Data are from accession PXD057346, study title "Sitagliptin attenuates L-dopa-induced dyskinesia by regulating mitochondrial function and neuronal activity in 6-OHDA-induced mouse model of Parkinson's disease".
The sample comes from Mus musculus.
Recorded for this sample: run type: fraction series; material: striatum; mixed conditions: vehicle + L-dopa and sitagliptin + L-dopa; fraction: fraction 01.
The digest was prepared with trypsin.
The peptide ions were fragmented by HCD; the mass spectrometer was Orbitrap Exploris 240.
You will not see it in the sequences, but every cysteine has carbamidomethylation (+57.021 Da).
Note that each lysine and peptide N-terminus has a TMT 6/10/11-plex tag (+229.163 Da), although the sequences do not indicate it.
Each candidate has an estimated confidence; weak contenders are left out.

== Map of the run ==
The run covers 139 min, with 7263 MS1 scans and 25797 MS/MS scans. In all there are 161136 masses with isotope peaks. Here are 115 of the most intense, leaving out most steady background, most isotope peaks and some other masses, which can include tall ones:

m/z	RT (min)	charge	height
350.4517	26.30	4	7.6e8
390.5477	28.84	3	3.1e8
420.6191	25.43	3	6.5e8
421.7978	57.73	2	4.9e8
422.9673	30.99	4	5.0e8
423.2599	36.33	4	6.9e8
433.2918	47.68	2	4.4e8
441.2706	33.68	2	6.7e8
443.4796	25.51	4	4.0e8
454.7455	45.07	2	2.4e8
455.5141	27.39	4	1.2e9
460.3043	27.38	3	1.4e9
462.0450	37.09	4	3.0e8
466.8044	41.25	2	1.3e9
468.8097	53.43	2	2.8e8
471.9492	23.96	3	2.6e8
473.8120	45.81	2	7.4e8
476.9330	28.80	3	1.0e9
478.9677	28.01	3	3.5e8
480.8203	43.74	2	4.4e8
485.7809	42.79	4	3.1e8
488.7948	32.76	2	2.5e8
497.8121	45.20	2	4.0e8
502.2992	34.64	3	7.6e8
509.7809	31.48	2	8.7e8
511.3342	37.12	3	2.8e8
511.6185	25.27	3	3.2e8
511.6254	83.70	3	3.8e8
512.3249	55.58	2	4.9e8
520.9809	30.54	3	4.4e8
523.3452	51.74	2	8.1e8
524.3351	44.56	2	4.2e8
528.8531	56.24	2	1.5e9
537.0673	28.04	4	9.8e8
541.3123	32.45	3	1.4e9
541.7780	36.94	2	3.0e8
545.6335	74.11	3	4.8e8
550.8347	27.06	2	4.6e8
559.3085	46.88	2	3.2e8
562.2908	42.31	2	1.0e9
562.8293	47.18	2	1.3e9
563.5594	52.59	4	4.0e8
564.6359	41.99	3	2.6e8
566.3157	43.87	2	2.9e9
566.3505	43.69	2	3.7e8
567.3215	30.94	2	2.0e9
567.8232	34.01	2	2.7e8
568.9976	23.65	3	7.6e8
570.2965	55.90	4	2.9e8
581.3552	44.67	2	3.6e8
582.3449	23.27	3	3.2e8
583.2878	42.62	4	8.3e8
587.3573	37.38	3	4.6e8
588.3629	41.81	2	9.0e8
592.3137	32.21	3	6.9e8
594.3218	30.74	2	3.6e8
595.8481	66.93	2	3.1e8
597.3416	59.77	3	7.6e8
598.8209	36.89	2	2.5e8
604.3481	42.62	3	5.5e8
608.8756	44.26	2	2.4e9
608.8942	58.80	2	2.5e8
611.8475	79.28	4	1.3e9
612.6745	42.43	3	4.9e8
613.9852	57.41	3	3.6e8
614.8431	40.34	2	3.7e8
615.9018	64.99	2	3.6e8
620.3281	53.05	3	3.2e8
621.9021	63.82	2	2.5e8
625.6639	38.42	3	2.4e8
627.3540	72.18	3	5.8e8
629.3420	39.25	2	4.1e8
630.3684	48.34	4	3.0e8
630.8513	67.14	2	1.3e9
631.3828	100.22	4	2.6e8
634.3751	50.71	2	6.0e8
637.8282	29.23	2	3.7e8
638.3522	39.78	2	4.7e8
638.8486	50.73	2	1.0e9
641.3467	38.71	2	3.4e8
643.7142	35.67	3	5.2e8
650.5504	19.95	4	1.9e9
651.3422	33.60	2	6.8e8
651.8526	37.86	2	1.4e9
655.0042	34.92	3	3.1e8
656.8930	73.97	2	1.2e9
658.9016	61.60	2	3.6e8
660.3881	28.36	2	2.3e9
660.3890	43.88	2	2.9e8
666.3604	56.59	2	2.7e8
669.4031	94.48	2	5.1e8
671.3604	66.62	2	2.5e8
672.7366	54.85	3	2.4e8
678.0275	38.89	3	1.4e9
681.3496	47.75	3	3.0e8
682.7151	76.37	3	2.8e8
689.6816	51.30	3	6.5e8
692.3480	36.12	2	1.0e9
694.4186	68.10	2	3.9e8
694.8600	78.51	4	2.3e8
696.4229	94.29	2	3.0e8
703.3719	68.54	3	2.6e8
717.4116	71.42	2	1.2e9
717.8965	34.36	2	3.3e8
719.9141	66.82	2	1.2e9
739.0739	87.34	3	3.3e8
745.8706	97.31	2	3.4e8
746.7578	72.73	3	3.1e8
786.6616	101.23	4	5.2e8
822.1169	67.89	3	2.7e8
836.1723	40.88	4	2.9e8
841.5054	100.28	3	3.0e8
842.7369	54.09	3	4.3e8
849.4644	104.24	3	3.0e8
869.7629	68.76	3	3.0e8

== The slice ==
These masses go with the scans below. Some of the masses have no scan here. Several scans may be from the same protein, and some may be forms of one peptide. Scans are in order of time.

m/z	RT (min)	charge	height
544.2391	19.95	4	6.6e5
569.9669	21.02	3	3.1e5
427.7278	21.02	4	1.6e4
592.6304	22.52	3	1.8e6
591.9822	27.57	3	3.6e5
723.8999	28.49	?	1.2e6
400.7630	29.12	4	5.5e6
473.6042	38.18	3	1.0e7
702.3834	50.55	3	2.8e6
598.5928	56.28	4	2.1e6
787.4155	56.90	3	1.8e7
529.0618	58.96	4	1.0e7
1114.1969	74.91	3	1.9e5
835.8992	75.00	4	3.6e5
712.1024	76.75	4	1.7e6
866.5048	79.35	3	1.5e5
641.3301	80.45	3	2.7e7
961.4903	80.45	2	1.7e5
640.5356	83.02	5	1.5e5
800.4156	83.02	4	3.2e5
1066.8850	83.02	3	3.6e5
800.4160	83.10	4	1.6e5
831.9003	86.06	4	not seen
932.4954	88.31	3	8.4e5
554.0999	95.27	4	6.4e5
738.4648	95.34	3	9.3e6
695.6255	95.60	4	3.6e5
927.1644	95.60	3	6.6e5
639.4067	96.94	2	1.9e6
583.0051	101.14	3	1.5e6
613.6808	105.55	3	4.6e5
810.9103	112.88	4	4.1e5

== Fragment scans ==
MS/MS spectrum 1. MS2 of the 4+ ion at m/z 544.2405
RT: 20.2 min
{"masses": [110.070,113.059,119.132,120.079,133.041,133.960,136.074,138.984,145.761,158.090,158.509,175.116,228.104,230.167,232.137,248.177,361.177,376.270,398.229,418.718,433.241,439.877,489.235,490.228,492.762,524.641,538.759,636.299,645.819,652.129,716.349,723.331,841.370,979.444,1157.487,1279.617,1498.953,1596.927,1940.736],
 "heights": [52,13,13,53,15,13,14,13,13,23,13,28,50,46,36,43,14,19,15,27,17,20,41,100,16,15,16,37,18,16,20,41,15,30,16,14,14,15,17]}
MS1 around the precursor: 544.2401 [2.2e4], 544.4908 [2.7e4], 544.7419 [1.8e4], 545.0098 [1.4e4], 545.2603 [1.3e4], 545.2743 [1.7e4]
Annotated peaks: imm(H) 110.070 | imm(F) 120.079 | imm(C(cam)) 133.041 | y1-NH3 158.090 | y1 175.116 | tag ion 230.167 | y2 232.137 | y3 361.177 | y4 489.235 | b6++ 490.228 | b7++ 538.759 | y5 636.299 | y6 723.331 | b6 979.444
Putative IDs:
- HVCTHDPNTCSFQEGR - secure

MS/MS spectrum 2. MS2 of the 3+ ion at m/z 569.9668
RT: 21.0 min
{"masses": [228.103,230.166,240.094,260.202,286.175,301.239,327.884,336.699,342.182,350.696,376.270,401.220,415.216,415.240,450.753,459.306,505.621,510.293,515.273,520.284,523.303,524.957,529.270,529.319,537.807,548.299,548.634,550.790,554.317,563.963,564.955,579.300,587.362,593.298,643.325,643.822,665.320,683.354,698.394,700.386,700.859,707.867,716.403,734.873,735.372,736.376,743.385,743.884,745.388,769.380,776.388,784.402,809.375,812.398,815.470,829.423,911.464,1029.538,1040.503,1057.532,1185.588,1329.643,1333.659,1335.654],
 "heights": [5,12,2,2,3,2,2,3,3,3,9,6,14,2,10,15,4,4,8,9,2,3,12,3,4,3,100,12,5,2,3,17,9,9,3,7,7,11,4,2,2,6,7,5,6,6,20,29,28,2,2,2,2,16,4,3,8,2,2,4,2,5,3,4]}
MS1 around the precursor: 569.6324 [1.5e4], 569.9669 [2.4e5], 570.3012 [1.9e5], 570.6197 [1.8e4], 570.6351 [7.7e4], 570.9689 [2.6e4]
Annotated peaks: tag ion 230.166 | b3++ 286.175 | b4-NH3++ 342.182 | b4++ 350.696 | y1 376.270 | b5++ 415.216 | b2 415.240 | y2-CH4SO 459.306 | y2 523.303 | b7++ 529.270 | precursor-CH4SO+++ 548.634 | b3-NH3 554.317 | precursor-H2O+++ 563.963 | y3-CH4SO 587.362 | b8++ 593.298 | b4-NH3 683.354 | b4 700.386 | y4-CH4SO 716.403 | b5-NH3 812.398 | y5-CH4SO 815.470 | b5 829.423 | b6-NH3 911.464 | a7 1029.538 | b7-NH3 1040.503 | b7 1057.532 | b8 1185.588
Putative IDs:
- GQREEVEQM[Oxidation]K - secure

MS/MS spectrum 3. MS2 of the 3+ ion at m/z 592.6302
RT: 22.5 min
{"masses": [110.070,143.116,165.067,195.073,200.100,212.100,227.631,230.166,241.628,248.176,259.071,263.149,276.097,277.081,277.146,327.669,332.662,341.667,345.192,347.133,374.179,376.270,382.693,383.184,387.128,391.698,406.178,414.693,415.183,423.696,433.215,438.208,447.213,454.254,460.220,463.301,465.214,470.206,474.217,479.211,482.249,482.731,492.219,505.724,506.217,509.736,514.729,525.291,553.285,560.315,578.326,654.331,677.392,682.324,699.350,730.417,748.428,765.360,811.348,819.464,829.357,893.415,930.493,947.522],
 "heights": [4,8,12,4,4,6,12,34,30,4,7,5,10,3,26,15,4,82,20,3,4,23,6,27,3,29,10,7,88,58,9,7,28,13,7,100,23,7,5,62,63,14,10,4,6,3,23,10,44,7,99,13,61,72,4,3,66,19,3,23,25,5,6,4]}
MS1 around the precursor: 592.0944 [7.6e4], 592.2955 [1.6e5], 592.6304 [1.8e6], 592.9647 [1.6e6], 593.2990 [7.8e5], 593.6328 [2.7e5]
Annotated peaks: imm(H) 110.070 | internal-QA 200.100 | tag ion 230.166 | b2++ 241.628 | internal-EM[Oxidation]-H2O 259.071 | internal-M[Oxidation]Q 276.097 | internal-EM[Oxidation] 277.081 | b3++ 277.146 | b4-H2O++ 332.662 | b4++ 341.667 | b1 345.192 | internal-M[Oxidation]QA 347.133 | y1 376.270 | b5-H2O++ 406.178 | b5++ 415.183 | a2 454.254 | y2 463.301 | b6-H2O++ 470.206 | b6++ 479.211 | b2 482.249 | b7-H2O++ 505.724 | b7-NH3++ 506.217 | b7++ 514.729 | a3 525.291 | b3 553.285 | y3-H2O 560.315 | y3 578.326 | a4 654.331 | y4 677.392 | b4 682.324 | y5-H2O 730.417 | y5 748.428 | b5-CH4SO 765.360 | b5-H2O 811.348 | y6 819.464 | b5 829.357 | b6-CH4SO 893.415 | y7-NH3 930.493 | y7 947.522
Putative IDs:
- DHAEM[Oxidation]QAAVDSK - secure

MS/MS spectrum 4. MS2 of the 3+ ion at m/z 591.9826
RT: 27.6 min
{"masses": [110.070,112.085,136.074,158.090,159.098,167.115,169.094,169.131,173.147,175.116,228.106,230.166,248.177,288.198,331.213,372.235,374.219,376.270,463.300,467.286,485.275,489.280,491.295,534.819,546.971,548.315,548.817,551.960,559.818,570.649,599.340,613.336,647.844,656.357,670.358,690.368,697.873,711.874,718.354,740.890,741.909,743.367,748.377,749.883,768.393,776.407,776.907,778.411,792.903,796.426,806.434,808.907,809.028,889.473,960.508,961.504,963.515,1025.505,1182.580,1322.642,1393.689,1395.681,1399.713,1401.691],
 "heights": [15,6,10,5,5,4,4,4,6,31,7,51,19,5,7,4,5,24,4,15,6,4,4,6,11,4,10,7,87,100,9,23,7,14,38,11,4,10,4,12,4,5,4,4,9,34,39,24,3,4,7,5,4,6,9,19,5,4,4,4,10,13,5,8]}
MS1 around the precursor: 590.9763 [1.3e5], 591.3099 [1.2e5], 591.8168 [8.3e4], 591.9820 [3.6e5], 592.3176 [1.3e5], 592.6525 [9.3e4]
Annotated peaks: imm(R-NH3) 112.085 | imm(Y) 136.074 | y1-NH3 158.090 | y1 175.116 | tag ion 230.166 | y2 288.198 | b1 331.213 | b5++ 467.286 | y4-CH4SO 485.275 | b3 489.280 | b6++ 548.817 | precursor-CH4SO+++ 570.649 | b7++ 613.336 | b8++ 670.358
Putative IDs:
- TSASKYENM[Oxidation]IR - secure

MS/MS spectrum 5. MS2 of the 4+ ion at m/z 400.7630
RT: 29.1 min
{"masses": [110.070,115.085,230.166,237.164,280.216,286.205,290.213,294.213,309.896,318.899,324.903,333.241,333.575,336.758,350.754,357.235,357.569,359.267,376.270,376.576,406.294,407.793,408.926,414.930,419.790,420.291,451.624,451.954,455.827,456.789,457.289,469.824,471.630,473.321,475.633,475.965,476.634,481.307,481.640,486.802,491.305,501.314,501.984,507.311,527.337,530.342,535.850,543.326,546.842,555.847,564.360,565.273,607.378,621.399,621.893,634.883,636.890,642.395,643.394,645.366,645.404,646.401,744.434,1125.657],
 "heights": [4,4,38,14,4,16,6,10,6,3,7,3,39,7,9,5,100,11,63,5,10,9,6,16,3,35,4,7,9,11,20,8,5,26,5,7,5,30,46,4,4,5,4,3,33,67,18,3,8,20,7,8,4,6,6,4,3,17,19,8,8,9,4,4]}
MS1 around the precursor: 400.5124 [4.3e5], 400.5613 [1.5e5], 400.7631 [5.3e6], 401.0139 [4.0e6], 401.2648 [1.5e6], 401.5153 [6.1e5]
Annotated peaks: tag ion 230.166 | y2++ 237.164 | b3+++ 286.205 | b1++ 294.213 | b2++ 350.754 | b5+++ 357.569 | y1 376.270 | b6+++ 376.576 | b7+++ 408.926 | b3-NH3++ 420.291 | b4-NH3++ 469.824 | y2 473.321 | y7++ 507.311 | b5-NH3++ 527.337 | y3 530.342 | b5++ 535.850 | b6-NH3++ 555.847 | b6++ 564.360 | y4 645.366 | y5 744.434
Putative IDs:
- KIRVDGPK - secure

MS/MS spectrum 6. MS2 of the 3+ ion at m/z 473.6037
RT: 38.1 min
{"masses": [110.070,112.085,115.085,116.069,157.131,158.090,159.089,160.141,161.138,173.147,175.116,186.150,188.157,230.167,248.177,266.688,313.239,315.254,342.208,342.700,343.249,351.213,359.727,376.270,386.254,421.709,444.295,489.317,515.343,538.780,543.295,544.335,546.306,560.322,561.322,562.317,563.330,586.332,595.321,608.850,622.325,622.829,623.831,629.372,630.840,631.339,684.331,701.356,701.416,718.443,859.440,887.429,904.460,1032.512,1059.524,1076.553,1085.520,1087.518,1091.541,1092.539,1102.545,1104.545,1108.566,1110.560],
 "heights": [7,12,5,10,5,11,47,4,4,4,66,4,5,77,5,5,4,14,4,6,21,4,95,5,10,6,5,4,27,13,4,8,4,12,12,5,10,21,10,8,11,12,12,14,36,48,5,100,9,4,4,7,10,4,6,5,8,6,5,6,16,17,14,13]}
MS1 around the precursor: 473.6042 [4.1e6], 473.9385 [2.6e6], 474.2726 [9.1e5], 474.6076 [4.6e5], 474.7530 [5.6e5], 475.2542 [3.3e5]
Annotated peaks: imm(R-NH3) 112.085 | y1-NH3 158.090 | imm(W) 159.089 | y1 175.116 | tag ion 230.167 | y2++ 266.688 | a1 315.254 | b1 343.249 | y3-NH3++ 351.213 | y3++ 359.727 | a2 444.295 | y2-NH3 515.343 | y6++ 538.780 | internal-WK 544.335 | b3 586.332 | b4-NH3 684.331 | b4 701.356 | y3-NH3 701.416 | y3 718.443 | a5 859.440 | b5 887.429 | y6-NH3 1059.524 | y6 1076.553
Putative IDs:
- IENDWKR - secure

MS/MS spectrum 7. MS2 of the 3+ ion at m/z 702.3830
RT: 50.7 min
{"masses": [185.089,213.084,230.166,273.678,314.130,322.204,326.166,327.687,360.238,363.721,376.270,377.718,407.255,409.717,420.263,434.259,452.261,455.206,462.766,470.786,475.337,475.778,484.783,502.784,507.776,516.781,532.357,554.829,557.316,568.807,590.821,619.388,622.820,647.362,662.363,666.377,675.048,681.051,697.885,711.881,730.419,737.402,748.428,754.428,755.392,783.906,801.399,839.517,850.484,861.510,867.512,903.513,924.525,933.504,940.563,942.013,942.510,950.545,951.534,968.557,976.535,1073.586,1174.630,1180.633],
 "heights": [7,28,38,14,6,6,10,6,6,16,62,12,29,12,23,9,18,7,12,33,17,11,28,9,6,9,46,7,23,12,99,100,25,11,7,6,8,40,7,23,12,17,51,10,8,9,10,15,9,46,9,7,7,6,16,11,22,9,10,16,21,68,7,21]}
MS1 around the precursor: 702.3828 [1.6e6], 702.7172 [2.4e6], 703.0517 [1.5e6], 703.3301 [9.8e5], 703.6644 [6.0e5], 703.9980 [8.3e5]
Annotated peaks: internal-PD-CO 185.089 | internal-PD 213.084 | tag ion 230.166 | internal-TPD 314.130 | internal-PDL 326.166 | b4-NH3++ 327.687 | y1 376.270 | b5++ 409.717 | internal-PDLE 455.206 | y2 475.337 | b7-H2O++ 507.776 | b7++ 516.781 | y3 532.357 | b3-NH3 557.316 | y4 619.388 | b9++ 622.820 | precursor-CH4SO+++ 681.051 | y5-H2O 730.419 | y5 748.428 | b5-CH4SO 754.428 | b5-NH3 801.399 | y6 861.510 | b6-CH4SO 867.512 | b7-CH4SO 968.557 | y7 976.535 | y8 1073.586 | y9 1174.630 | b9-CH4SO 1180.633
Putative IDs:
- SRTPM[Oxidation]ITPDLESGVK - secure

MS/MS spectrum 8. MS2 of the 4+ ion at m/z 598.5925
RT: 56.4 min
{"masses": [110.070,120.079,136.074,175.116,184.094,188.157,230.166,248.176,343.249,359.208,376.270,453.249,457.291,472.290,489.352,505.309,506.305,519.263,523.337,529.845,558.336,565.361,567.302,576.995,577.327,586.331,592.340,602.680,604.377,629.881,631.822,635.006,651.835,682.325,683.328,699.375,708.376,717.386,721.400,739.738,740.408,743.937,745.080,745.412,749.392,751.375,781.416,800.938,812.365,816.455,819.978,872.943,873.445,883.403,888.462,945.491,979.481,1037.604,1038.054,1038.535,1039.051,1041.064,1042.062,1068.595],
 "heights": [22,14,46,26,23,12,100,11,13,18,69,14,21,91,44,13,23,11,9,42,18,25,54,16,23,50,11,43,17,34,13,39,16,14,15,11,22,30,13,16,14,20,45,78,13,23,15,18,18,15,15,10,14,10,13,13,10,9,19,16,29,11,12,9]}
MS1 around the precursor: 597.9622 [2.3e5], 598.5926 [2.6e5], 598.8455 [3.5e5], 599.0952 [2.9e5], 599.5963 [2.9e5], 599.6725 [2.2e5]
Annotated peaks: imm(Y) 136.074 | tag ion 230.166 | b1 343.249 | y1 376.270 | b5++ 453.249 | b2 457.291 | y2 489.352 | y5++ 529.845 | a3 558.336 | y6++ 565.361 | b7++ 567.302 | b3 586.331 | y11+++ 602.680 | y3 604.377 | y7++ 629.881 | b8++ 631.822 | b12+++ 635.006 | a4 721.400 | y9++ 743.937 | b4 749.392 | b5-NH3 888.462
Putative IDs:
- LNEYRLDEAPKDIK - secure

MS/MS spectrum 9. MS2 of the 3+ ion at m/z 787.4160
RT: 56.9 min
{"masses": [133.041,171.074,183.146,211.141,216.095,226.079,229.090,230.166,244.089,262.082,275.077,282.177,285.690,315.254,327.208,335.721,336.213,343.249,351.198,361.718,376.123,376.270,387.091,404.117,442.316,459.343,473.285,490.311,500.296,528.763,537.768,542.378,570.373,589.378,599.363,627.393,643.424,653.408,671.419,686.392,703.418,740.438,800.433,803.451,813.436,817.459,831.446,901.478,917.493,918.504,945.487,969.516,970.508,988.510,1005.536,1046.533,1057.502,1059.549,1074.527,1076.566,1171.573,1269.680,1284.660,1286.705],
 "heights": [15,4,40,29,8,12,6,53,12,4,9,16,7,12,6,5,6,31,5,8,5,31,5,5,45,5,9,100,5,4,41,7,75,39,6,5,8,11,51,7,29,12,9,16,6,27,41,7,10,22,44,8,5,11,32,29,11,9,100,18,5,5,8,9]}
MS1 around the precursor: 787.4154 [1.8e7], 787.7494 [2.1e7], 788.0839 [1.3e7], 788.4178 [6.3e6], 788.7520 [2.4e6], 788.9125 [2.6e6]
Annotated peaks: imm(C(cam)) 133.041 | internal-PL-CO 183.146 | internal-PL 211.141 | internal-TN 216.095 | internal-NE-H2O 226.079 | internal-NN 229.090 | tag ion 230.166 | internal-NE 244.089 | internal-TC 262.082 | internal-CN 275.077 | internal-PLA 282.177 | a1 315.254 | b1 343.249 | internal-TCN 376.123 | y1 376.270 | internal-CNE 404.117 | b2 442.316 | y2-NH3 473.285 | y2 490.311 | a3 542.378 | b3 570.373 | y3 589.378 | a4 643.424 | b4-H2O 653.408 | b4 671.419 | y4-NH3 686.392 | y4 703.418 | y5-NH3 800.433 | a5 803.451 | b5-H2O 813.436 | y5 817.459 | b5 831.446 | y6-NH3 901.478 | a6 917.493 | y6 918.504 | b6 945.487 | y7-NH3 988.510 | y7 1005.536 | a7 1046.533 | b7-NH3 1057.502 | y8-NH3 1059.549 | b7 1074.527 | y8 1076.566 | b8 1171.573 | y10-NH3 1269.680 | b9 1284.660 | y10 1286.705
Putative IDs:
- IVQTCNEPLASTNNVNK - secure

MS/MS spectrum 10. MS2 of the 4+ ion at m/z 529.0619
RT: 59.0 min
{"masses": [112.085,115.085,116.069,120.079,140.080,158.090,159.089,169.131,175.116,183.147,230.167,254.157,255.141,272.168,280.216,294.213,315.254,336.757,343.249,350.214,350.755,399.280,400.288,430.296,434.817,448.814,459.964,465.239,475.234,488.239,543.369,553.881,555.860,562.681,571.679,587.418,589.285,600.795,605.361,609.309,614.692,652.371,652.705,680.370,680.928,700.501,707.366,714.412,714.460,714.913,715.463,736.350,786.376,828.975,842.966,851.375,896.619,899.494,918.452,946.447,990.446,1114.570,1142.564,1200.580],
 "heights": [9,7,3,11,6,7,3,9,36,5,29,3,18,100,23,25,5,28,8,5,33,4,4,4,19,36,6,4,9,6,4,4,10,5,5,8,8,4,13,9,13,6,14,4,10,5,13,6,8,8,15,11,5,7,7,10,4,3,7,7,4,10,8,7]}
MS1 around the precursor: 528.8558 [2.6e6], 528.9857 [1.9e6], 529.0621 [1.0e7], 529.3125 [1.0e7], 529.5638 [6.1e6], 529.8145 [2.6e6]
Annotated peaks: imm(R-NH3) 112.085 | imm(F) 120.079 | y1-NH3 158.090 | y1 175.116 | tag ion 230.167 | y2-H2O 254.157 | y2-NH3 255.141 | y2 272.168 | b1++ 294.213 | b2++ 350.755 | b3++ 399.280 | b4++ 448.814 | b8+++ 459.964 | y4 488.239 | b6++ 553.881 | b11+++ 571.679 | b1 587.418 | y5 589.285 | y10-NH3++ 600.795 | y10++ 609.309 | b12+++ 614.692 | b8-NH3++ 680.928 | b2 700.501 | y12++ 707.366 | y6 736.350 | y7 851.375 | b4 896.619 | y8-NH3 990.446 | y10-NH3 1200.580
Putative IDs:
- KIPVPLRDFTSEPR - secure

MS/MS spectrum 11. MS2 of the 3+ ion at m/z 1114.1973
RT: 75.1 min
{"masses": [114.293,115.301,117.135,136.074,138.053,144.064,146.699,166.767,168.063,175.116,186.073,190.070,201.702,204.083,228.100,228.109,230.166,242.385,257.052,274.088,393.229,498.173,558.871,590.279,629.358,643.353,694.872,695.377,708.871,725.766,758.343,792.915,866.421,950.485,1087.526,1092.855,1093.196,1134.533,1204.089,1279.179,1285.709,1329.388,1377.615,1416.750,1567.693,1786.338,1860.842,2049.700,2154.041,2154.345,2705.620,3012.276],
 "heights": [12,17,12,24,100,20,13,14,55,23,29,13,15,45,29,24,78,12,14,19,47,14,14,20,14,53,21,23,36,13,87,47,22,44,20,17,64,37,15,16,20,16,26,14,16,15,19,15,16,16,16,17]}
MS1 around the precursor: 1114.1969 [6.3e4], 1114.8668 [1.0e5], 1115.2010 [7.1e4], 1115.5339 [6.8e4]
Annotated peaks: imm(Y) 136.074 | y1 175.116 | tag ion 230.166 | b1 393.229 | y5 590.279 | b7++ 643.353 | b8++ 708.871 | b4 758.343 | b10++ 792.915 | y7 866.421 | b13++ 950.485 | precursor-CH4SO+++ 1092.855 | y10-CH4SO 1134.533 | b7 1285.709 | y12-CH4SO 1377.615 | b8 1416.750 | y17-CH4SO 1860.842
Putative IDs:
- YYSDIGKMPAISDQDM[Oxidation]NAYLAEQSR - probable

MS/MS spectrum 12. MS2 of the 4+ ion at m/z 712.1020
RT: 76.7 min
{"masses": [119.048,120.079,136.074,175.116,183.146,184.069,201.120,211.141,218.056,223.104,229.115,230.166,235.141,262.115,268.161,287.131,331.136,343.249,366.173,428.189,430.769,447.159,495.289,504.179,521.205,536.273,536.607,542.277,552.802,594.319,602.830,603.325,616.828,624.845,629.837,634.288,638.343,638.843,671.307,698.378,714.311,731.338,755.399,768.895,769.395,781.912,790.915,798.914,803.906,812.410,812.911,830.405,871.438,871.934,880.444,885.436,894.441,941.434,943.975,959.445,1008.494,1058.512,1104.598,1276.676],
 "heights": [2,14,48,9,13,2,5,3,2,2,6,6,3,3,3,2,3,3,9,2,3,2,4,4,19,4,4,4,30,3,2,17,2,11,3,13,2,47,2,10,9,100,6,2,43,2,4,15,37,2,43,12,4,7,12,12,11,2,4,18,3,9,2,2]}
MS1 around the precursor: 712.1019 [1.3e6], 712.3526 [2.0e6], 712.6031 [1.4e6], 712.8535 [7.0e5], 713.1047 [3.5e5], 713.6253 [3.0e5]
Annotated peaks: imm(F) 120.079 | imm(Y) 136.074 | y1 175.116 | internal-PI-CO 183.146 | internal-VE-CO 201.120 | internal-PI 211.141 | internal-GC 218.056 | internal-VE 229.115 | tag ion 230.166 | internal-FN 262.115 | internal-PIG 268.161 | y2-NH3 287.131 | internal-IGC 331.136 | b1 343.249 | y6++ 366.173 | internal-PIGC 428.189 | b3++ 430.769 | y3-NH3 447.159 | b4++ 495.289 | y4-NH3 504.179 | y4 521.205 | b5++ 552.802 | b6-H2O++ 594.319 | b6++ 603.325 | b7-H2O++ 629.837 | y5 634.288 | b7++ 638.843 | y6-NH3 714.311 | y6 731.338 | b9++ 769.395 | b10-H2O++ 803.906 | b10++ 812.911 | y7 830.405 | b11-H2O++ 885.436 | b11++ 894.441 | y8-H2O 941.434 | b12++ 943.975 | y8 959.445 | b13++ 1008.494 | y9 1058.512 | b5 1104.598 | b7 1276.676
Putative IDs:
- LCKEDTAFNSYVEVPIGCER - secure

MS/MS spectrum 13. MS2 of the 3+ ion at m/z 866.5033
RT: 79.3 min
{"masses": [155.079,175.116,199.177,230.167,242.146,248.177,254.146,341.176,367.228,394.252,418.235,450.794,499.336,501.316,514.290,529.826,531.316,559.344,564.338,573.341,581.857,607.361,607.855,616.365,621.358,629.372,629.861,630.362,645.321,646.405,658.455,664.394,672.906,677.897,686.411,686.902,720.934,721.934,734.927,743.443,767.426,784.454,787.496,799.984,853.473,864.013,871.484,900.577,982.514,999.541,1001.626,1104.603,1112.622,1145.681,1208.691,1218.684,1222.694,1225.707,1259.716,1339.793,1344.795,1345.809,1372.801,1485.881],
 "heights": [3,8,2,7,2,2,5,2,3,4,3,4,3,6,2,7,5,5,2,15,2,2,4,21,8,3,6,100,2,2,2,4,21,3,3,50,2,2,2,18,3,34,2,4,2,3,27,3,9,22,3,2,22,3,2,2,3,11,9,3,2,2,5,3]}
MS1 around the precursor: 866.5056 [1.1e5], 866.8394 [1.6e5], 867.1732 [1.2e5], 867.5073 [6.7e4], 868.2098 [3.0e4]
Annotated peaks: internal-PG 155.079 | y1 175.116 | tag ion 230.167 | internal-LQ 242.146 | internal-PGV 254.146 | internal-SPGV 341.176 | internal-PGVL 367.228 | b3++ 394.252 | y4 418.235 | b4++ 450.794 | b5++ 501.316 | y5-NH3 514.290 | b6++ 529.826 | y5 531.316 | b7-H2O++ 564.338 | b7++ 573.341 | b8-H2O++ 621.358 | b8++ 630.362 | b2 658.455 | b9-H2O++ 677.897 | b9++ 686.902 | b10-NH3++ 734.927 | b10++ 743.443 | y8-NH3 767.426 | y8 784.454 | b3 787.496 | b11++ 799.984 | y9-H2O 853.473 | b12++ 864.013 | y9 871.484 | b4 900.577 | y10-NH3 982.514 | y10 999.541 | b5 1001.626 | y11 1112.622 | b7 1145.681 | y12-NH3 1208.691 | y12 1225.707 | b8 1259.716 | b9 1372.801 | b10 1485.881
Putative IDs:
- AKELTGSNLLLQSPGVLTAAR - secure

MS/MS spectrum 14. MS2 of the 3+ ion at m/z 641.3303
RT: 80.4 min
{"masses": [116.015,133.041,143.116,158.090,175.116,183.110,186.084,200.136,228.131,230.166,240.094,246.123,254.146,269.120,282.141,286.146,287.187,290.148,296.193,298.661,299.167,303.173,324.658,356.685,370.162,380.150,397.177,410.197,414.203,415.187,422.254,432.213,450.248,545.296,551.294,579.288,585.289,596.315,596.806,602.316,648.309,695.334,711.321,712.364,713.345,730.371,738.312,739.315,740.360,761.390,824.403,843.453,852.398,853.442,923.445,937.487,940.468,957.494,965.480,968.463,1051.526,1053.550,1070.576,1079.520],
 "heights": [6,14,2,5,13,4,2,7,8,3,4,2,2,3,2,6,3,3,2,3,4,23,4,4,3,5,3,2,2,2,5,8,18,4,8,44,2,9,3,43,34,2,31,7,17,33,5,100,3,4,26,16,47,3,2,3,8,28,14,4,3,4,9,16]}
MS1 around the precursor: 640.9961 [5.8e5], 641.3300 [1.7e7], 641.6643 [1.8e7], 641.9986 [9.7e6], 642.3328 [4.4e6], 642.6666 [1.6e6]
Annotated peaks: imm(C(cam)) 133.041 | y1-NH3 158.090 | y1 175.116 | internal-QG 186.084 | internal-LN-CO 200.136 | internal-LN 228.131 | tag ion 230.166 | y2-NH3 286.146 | b1 287.187 | internal-IQG 299.167 | y2 303.173 | y6-H2O++ 356.685 | y3-H2O 414.203 | y3-NH3 415.187 | a2 422.254 | y3 432.213 | b2 450.248 | y4 545.296 | a3 551.294 | b3 579.288 | y5-NH3 585.289 | y5 602.316 | a4 711.321 | y6-H2O 712.364 | y6-NH3 713.345 | y6 730.371 | b4 739.315 | a5 824.403 | y7 843.453 | b5 852.398 | a6 937.487 | y8-NH3 940.468 | y8 957.494 | b6 965.480 | a7 1051.526 | y9-NH3 1053.550 | y9 1070.576 | b7 1079.520
Putative IDs:
- GYECILNIQGIEQR - secure

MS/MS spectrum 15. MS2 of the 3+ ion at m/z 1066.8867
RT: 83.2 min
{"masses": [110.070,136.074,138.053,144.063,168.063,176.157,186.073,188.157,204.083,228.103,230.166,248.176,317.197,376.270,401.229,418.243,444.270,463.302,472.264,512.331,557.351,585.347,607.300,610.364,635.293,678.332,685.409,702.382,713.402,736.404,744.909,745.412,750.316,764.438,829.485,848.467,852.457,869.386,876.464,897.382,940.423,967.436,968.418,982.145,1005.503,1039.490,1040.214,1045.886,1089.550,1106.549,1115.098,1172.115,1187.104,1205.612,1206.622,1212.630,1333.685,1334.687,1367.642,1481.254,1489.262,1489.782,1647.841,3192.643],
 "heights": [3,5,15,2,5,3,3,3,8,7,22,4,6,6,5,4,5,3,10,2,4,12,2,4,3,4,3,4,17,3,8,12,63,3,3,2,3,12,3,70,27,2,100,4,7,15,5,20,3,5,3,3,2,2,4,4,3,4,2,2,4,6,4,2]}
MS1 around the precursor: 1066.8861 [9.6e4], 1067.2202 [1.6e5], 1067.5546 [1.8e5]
Annotated peaks: imm(Y) 136.074 | tag ion 230.166 | y1 376.270 | b2 401.229 | a3 444.270 | y2 463.302 | b3 472.264 | a4 557.351 | b4 585.347 | y3 610.364 | a5 685.409 | b5 713.402 | y5-CH4SO 764.438 | a6 848.467 | b6 876.464 | b7 1005.503 | b8 1106.549 | b9 1205.612 | b10 1333.685 | b10 M+1 1334.687
Putative IDs:
- GNALQYETVQVVDSGPVLRDM[Oxidation]AFSK - probable

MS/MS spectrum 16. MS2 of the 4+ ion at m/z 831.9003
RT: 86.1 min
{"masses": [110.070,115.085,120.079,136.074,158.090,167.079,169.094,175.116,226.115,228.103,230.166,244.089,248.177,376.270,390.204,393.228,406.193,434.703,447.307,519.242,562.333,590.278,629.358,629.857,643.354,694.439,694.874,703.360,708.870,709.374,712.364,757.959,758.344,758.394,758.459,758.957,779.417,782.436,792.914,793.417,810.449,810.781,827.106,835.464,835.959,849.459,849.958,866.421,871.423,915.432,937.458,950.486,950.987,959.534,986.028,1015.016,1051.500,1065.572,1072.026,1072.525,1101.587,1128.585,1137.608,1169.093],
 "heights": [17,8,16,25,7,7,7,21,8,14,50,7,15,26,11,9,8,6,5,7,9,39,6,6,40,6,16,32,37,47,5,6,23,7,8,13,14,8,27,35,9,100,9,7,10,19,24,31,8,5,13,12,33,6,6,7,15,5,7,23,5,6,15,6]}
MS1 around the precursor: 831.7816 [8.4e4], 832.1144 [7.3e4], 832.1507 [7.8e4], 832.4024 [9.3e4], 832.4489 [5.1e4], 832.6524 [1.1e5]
Against scan 11, this peptide measures about 16.00 Da lighter. Shared peaks include scan 11's b4, b7++, b8++, b10++, b13++, y1, y5 and y7.
Annotated peaks: imm(Y) 136.074 | y1-NH3 158.090 | y1 175.116 | tag ion 230.166 | y3 390.204 | b1 393.228 | y4 519.242 | y5 590.278 | b7++ 643.354 | y6 703.360 | b8++ 708.870 | b8++ M+1 709.374 | b4 758.344 | b10++ 792.914 | b10++ M+1 793.417 | b11++ 849.459 | b11++ M+1 849.958 | y7 866.421 | b5 871.423 | y8 937.458 | b13++ 950.486 | y9 1051.500 | b15++ 1072.026
Putative IDs:
- YYSDIGKMPAISDQDMNAYLAEQSR - secure

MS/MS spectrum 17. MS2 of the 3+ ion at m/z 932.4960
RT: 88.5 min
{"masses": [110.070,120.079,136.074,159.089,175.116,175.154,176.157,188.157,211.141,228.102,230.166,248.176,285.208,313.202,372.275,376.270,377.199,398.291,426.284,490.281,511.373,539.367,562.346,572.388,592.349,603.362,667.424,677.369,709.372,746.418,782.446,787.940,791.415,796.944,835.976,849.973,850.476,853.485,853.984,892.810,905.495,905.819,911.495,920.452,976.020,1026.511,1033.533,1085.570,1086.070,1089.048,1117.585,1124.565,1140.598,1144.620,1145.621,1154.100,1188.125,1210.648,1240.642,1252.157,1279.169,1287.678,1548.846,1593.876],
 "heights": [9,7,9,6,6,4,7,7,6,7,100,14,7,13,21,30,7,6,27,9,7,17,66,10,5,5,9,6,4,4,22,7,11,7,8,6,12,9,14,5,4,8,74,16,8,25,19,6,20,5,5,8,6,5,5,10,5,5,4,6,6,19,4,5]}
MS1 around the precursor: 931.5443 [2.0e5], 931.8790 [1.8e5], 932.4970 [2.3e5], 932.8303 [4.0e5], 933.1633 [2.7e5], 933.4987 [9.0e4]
Annotated peaks: imm(W) 159.089 | tag ion 230.166 | y1 376.270 | b1 377.199 | b2-CH4SO 426.284 | b2 490.281 | b3-CH4SO 539.367 | y2 562.346 | internal-TKI 572.388 | b3 603.362 | b4-CH4SO 667.424 | y3 677.369 | y8++ 746.418 | b5-CH4SO 782.446 | y9-H2O++ 787.940 | y4 791.415 | y9++ 796.944 | y10++ 853.485 | y10++ M+1 853.984 | b6-CH4SO 911.495 | y5 920.452 | b7-CH4SO 1026.511 | y6 1033.533 | b9-CH4SO 1240.642
Putative IDs:
- M[Oxidation]ILQDEDITTKIENDWK - secure

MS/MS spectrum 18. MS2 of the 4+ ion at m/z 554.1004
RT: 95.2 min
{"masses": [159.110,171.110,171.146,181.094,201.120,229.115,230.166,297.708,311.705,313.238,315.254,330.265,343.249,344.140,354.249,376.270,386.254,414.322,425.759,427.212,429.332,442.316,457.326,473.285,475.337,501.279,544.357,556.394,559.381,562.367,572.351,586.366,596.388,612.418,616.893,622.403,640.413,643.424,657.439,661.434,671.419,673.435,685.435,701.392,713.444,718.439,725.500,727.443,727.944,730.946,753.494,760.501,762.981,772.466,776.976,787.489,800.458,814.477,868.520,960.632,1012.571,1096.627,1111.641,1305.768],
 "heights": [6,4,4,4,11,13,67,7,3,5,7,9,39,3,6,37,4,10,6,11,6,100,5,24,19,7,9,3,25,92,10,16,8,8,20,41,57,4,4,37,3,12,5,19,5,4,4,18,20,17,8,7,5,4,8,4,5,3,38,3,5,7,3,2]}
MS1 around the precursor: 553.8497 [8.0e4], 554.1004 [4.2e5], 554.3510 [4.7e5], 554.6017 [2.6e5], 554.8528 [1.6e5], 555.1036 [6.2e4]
Annotated peaks: internal-LD-CO 201.120 | internal-LD 229.115 | tag ion 230.166 | a1 315.254 | b1 343.249 | internal-DLD 344.140 | y1 376.270 | a2 414.322 | internal-PTLD 427.212 | b2 442.316 | y2-H2O 457.326 | internal-DK 473.285 | y2 475.337 | y3-H2O 544.357 | internal-KVV 556.394 | y6++ 559.381 | y3 562.367 | internal-DKV 572.351 | internal-LDK 586.366 | a4 612.418 | y7++ 616.893 | b4-H2O 622.403 | b4 640.413 | y4-H2O 643.424 | y4 661.434 | internal-DKVV 671.419 | y8++ 673.435 | internal-LDKV 685.435 | internal-DLDK 701.392 | b9-H2O++ 718.439 | a5 725.500 | b9++ 727.443 | b9++ M+1 727.944 | y9++ 730.946 | b5 753.494 | y5 760.501 | b10++ 776.976 | y10++ 787.489 | b6 868.520 | b8 1096.627
Putative IDs:
- LVPTLDLDKVVSVK - secure

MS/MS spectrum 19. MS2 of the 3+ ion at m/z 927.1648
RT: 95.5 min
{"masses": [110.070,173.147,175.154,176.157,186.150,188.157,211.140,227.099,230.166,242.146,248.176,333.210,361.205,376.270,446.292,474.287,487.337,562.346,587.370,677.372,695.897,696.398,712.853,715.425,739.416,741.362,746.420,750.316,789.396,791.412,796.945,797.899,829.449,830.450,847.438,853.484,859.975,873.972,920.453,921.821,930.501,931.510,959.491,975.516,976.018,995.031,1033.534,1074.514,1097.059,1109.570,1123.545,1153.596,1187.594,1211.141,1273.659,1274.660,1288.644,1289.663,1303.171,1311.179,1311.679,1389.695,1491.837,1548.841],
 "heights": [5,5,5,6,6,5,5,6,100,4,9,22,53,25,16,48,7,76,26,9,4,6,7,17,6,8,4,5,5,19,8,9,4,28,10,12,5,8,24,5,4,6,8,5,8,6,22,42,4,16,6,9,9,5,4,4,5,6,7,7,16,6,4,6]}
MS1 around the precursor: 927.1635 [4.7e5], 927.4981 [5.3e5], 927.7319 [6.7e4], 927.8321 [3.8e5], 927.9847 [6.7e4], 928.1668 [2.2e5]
Compared with scan 17, the neutral mass is about 15.99 Da lighter. Shared peaks include that scan's y2, y3, y4, y5, y6, y8++, y9++ and y10++. Shifted by that mass: that scan's b1 to 361.205, b2 to 474.287, b3 to 587.370.
Annotated peaks: tag ion 230.166 | internal-LQ 242.146 | a1 333.210 | b1 361.205 | y1 376.270 | a2 446.292 | b2 474.287 | y2 562.346 | b3 587.370 | y3 677.372 | y7++ 695.897 | y7++ M+1 696.398 | b4 715.425 | y8++ 746.420 | y4 791.412 | y9++ 796.945 | b5 830.450 | y10++ 853.484 | b11++ 873.972 | y5 920.453 | b6 959.491 | y12++ 975.516 | y12++ M+1 976.018 | b13++ 995.031 | y6 1033.534 | b7 1074.514 | y14++ 1097.059 | b15++ 1109.570 | y15++ 1153.596 | b8 1187.594 | b9 1288.644 | b10 1389.695 | y8 1491.837
Putative IDs:
- MILQDEDITTKIENDWK - secure

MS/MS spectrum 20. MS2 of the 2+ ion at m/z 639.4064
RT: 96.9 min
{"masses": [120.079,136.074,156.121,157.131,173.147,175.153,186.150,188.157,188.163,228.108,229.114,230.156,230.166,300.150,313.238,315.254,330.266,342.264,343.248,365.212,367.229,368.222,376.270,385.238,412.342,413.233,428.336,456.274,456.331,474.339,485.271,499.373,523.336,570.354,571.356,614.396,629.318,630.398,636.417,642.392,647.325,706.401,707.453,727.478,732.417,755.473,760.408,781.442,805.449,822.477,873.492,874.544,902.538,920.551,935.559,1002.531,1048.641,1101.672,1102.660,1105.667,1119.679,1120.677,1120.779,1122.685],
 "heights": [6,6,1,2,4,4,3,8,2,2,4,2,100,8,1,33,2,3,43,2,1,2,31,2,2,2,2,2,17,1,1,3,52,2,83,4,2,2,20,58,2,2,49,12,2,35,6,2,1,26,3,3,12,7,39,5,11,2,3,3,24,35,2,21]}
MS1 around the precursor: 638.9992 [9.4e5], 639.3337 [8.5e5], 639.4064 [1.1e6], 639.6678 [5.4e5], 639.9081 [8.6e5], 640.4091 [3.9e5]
Annotated peaks: imm(F) 120.079 | internal-LD 229.114 | tag ion 230.166 | internal-LDA 300.150 | a1 315.254 | b1 343.248 | y1 376.270 | internal-LDAI 413.233 | a2 428.336 | b2 456.331 | y2 523.336 | b3 571.356 | a4 614.396 | precursor-H2O++ 630.398 | y3 636.417 | b4 642.392 | y4 707.453 | a5 727.478 | b5 755.473 | y5-NH3 805.449 | y5 822.477 | a6 874.544 | b6 902.538 | y6 935.559
Putative IDs:
- ILDAIFK - secure

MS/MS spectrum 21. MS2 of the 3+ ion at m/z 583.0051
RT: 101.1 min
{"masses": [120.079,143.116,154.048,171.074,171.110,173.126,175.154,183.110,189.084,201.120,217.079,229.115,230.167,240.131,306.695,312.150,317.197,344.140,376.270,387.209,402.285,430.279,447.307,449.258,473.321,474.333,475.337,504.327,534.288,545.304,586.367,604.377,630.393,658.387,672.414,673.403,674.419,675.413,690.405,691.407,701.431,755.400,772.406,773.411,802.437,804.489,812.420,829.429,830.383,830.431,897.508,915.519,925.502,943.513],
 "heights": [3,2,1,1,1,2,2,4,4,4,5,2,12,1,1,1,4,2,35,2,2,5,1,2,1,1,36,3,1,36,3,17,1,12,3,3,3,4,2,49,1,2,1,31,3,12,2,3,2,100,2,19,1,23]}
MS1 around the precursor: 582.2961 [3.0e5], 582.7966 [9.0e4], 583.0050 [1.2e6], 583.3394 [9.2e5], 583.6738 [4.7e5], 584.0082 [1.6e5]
Annotated peaks: internal-GI-CO 143.116 | internal-GI 171.110 | internal-IS-CO 173.126 | internal-IS-H2O 183.110 | internal-SE-CO 189.084 | internal-IS 201.120 | internal-SE 217.079 | internal-LD 229.115 | tag ion 230.167 | b1 317.197 | internal-DLD 344.140 | y1 376.270 | a2 402.285 | b2 430.279 | y2 475.337 | b3 545.304 | y3-H2O 586.367 | y3 604.377 | a4 630.393 | b4 658.387 | y4-H2O 673.403 | y4 691.407 | b5-H2O 755.400 | b5 773.411 | a6 802.437 | y5 804.489 | b6-H2O 812.420 | b6 830.431 | a7 915.519 | b7-H2O 925.502 | b7 943.513
Putative IDs:
- SLDLDGIISEVK - secure

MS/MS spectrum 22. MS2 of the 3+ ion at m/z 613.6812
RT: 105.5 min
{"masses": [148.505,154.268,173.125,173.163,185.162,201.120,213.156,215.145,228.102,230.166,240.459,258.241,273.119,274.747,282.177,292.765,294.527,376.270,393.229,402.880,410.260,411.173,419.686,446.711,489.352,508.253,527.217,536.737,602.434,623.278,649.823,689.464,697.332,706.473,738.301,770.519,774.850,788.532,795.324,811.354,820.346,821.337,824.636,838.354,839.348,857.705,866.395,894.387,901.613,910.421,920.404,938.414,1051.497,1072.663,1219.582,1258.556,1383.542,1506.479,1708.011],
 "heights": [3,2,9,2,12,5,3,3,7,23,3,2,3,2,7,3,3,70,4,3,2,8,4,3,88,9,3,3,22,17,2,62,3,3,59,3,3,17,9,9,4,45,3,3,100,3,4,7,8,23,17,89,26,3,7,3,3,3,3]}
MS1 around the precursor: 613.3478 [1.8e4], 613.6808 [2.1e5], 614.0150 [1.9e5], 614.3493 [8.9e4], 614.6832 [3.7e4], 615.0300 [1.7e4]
Annotated peaks: internal-TV-CO 173.125 | internal-VL-CO 185.162 | internal-TV 201.120 | internal-VL 213.156 | tag ion 230.166 | y1 376.270 | b1 393.229 | y2 489.352 | b2 508.253 | y3 602.434 | b3 623.278 | y4 689.464 | b4 738.301 | y5-H2O 770.519 | y5 788.532 | a5 811.354 | b5-H2O 821.337 | b5 839.348 | y6 901.613 | a6 910.421 | b6-H2O 920.404 | b6 938.414 | b7 1051.497 | b9-H2O 1219.582
Putative IDs:
- YDDDTVLVSLLK - secure

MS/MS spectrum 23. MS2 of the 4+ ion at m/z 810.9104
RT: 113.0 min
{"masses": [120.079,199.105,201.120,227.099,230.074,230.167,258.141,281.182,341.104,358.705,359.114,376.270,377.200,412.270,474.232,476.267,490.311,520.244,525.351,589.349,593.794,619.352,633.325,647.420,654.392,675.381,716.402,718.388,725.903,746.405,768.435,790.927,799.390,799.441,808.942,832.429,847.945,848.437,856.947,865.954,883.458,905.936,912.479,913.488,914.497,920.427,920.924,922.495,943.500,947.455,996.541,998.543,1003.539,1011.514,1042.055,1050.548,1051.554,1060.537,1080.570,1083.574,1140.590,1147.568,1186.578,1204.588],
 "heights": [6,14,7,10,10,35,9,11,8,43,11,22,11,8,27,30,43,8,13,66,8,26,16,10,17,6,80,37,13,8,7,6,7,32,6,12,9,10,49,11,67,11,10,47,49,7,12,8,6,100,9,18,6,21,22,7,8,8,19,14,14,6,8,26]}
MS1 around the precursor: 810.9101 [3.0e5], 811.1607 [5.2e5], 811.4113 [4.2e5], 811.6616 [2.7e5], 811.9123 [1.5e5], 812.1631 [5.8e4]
Annotated peaks: imm(F) 120.079 | internal-PT 199.105 | internal-LS 201.120 | internal-PE 227.099 | internal-ND 230.074 | tag ion 230.167 | internal-LSG 258.141 | internal-END-H2O 341.104 | y4++ 358.705 | internal-END 359.114 | y1 376.270 | b1 377.200 | b2-CH4SO 412.270 | b2 476.267 | y2 490.311 | internal-DFTR 520.244 | b3-CH4SO 525.351 | b3 589.349 | y3 619.352 | b4-CH4SO 654.392 | y10-H3PO4++ 675.381 | y4 716.402 | b4 718.388 | y11-H3PO4++ 725.903 | b5-CH4SO 768.435 | y5-H2O 799.441 | b5 832.429 | y13-H3PO4++ 856.947 | b6-CH4SO 883.458 | y13++ 905.936 | y14-H3PO4++ 913.488 | y6 914.497 | b6 947.455 | b7-CH4SO 996.541 | y16-H3PO4++ 998.543 | y17-H3PO4++ 1042.055 | b7 1060.537 | b17++ 1080.570 | b8-CH4SO 1083.574 | b9-CH4SO 1140.590 | b8 1147.568 | b9-H2O 1186.578 | b9 1204.588
Putative IDs:
- M[Oxidation]VIENDLSGLIDFTRLPS[Phospho]PTPENK - favoured

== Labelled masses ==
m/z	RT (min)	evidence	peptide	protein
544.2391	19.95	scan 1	HVCTHDPNTCSFQEGR	Plxna4
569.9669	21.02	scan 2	GQREEVEQM[Oxidation]K	Hspbp1
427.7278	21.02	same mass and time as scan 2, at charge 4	GQREEVEQM[Oxidation]K	Hspbp1
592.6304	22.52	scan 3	DHAEM[Oxidation]QAAVDSK	Dab2ip
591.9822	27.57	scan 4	TSASKYENM[Oxidation]IR	Plxna4
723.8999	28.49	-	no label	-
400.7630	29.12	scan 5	KIRVDGPK	Plxna4
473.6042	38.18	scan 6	IENDWKR	Plxna4
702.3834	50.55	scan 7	SRTPM[Oxidation]ITPDLESGVK	Plxna4
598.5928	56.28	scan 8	LNEYRLDEAPKDIK	Atg7
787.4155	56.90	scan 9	IVQTCNEPLASTNNVNK	Plxna4
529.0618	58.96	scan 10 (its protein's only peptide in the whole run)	KIPVPLRDFTSEPR	Eif2s3y (rests on one peptide)
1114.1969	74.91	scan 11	YYSDIGKMPAISDQDM[Oxidation]NAYLAEQSR	Plxna4
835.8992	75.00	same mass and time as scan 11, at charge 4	YYSDIGKMPAISDQDM[Oxidation]NAYLAEQSR	Plxna4
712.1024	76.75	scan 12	LCKEDTAFNSYVEVPIGCER	Plxna4
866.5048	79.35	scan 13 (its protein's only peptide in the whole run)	AKELTGSNLLLQSPGVLTAAR	Evi2a (rests on one peptide)
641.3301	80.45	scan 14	GYECILNIQGIEQR	Plxna4
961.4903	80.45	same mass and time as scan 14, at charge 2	GYECILNIQGIEQR	Plxna4
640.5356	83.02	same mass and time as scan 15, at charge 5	GNALQYETVQVVDSGPVLRDM[Oxidation]AFSK	Plxna4
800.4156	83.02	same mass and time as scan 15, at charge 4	GNALQYETVQVVDSGPVLRDM[Oxidation]AFSK	Plxna4
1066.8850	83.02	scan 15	GNALQYETVQVVDSGPVLRDM[Oxidation]AFSK	Plxna4
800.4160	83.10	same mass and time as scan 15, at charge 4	GNALQYETVQVVDSGPVLRDM[Oxidation]AFSK	Plxna4
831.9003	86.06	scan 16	YYSDIGKMPAISDQDMNAYLAEQSR	Plxna4
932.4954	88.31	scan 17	M[Oxidation]ILQDEDITTKIENDWK	Plxna4
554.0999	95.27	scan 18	LVPTLDLDKVVSVK	Atg7
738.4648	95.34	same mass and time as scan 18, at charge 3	LVPTLDLDKVVSVK	Atg7
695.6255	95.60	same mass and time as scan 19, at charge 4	MILQDEDITTKIENDWK	Plxna4
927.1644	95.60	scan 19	MILQDEDITTKIENDWK	Plxna4
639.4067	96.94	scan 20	ILDAIFK	Plxna4
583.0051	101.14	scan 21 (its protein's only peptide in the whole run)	SLDLDGIISEVK	Krt1 (or a close relative), a contaminant (rests on one peptide)
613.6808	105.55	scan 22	YDDDTVLVSLLK	Atg7
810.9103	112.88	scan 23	M[Oxidation]VIENDLSGLIDFTRLPS[Phospho]PTPENK (uncertain)	Dab2ip, if the peptide is right

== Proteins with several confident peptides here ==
- Scans 1, 4, 5, 6, 7, 9, 11, 12, 14, 15, 16, 17, 19 and 20: 12 peptides of Plexin-A4 (Plxna4, Q80UG2). These scans cover residues 99-115, 282-301, 456-488, 678-693, 735-748, 1531-1537, 1562-1579, 1615-1625, 1635-1649 and 1813-1837 of its 1893 residues.
- Scans 8, 18 and 22: 3 peptides of Ubiquitin-like modifier-activating enzyme ATG7 (Atg7, Q9D906). These scans cover residues 31-44, 199-210 and 340-353 of its 698 residues.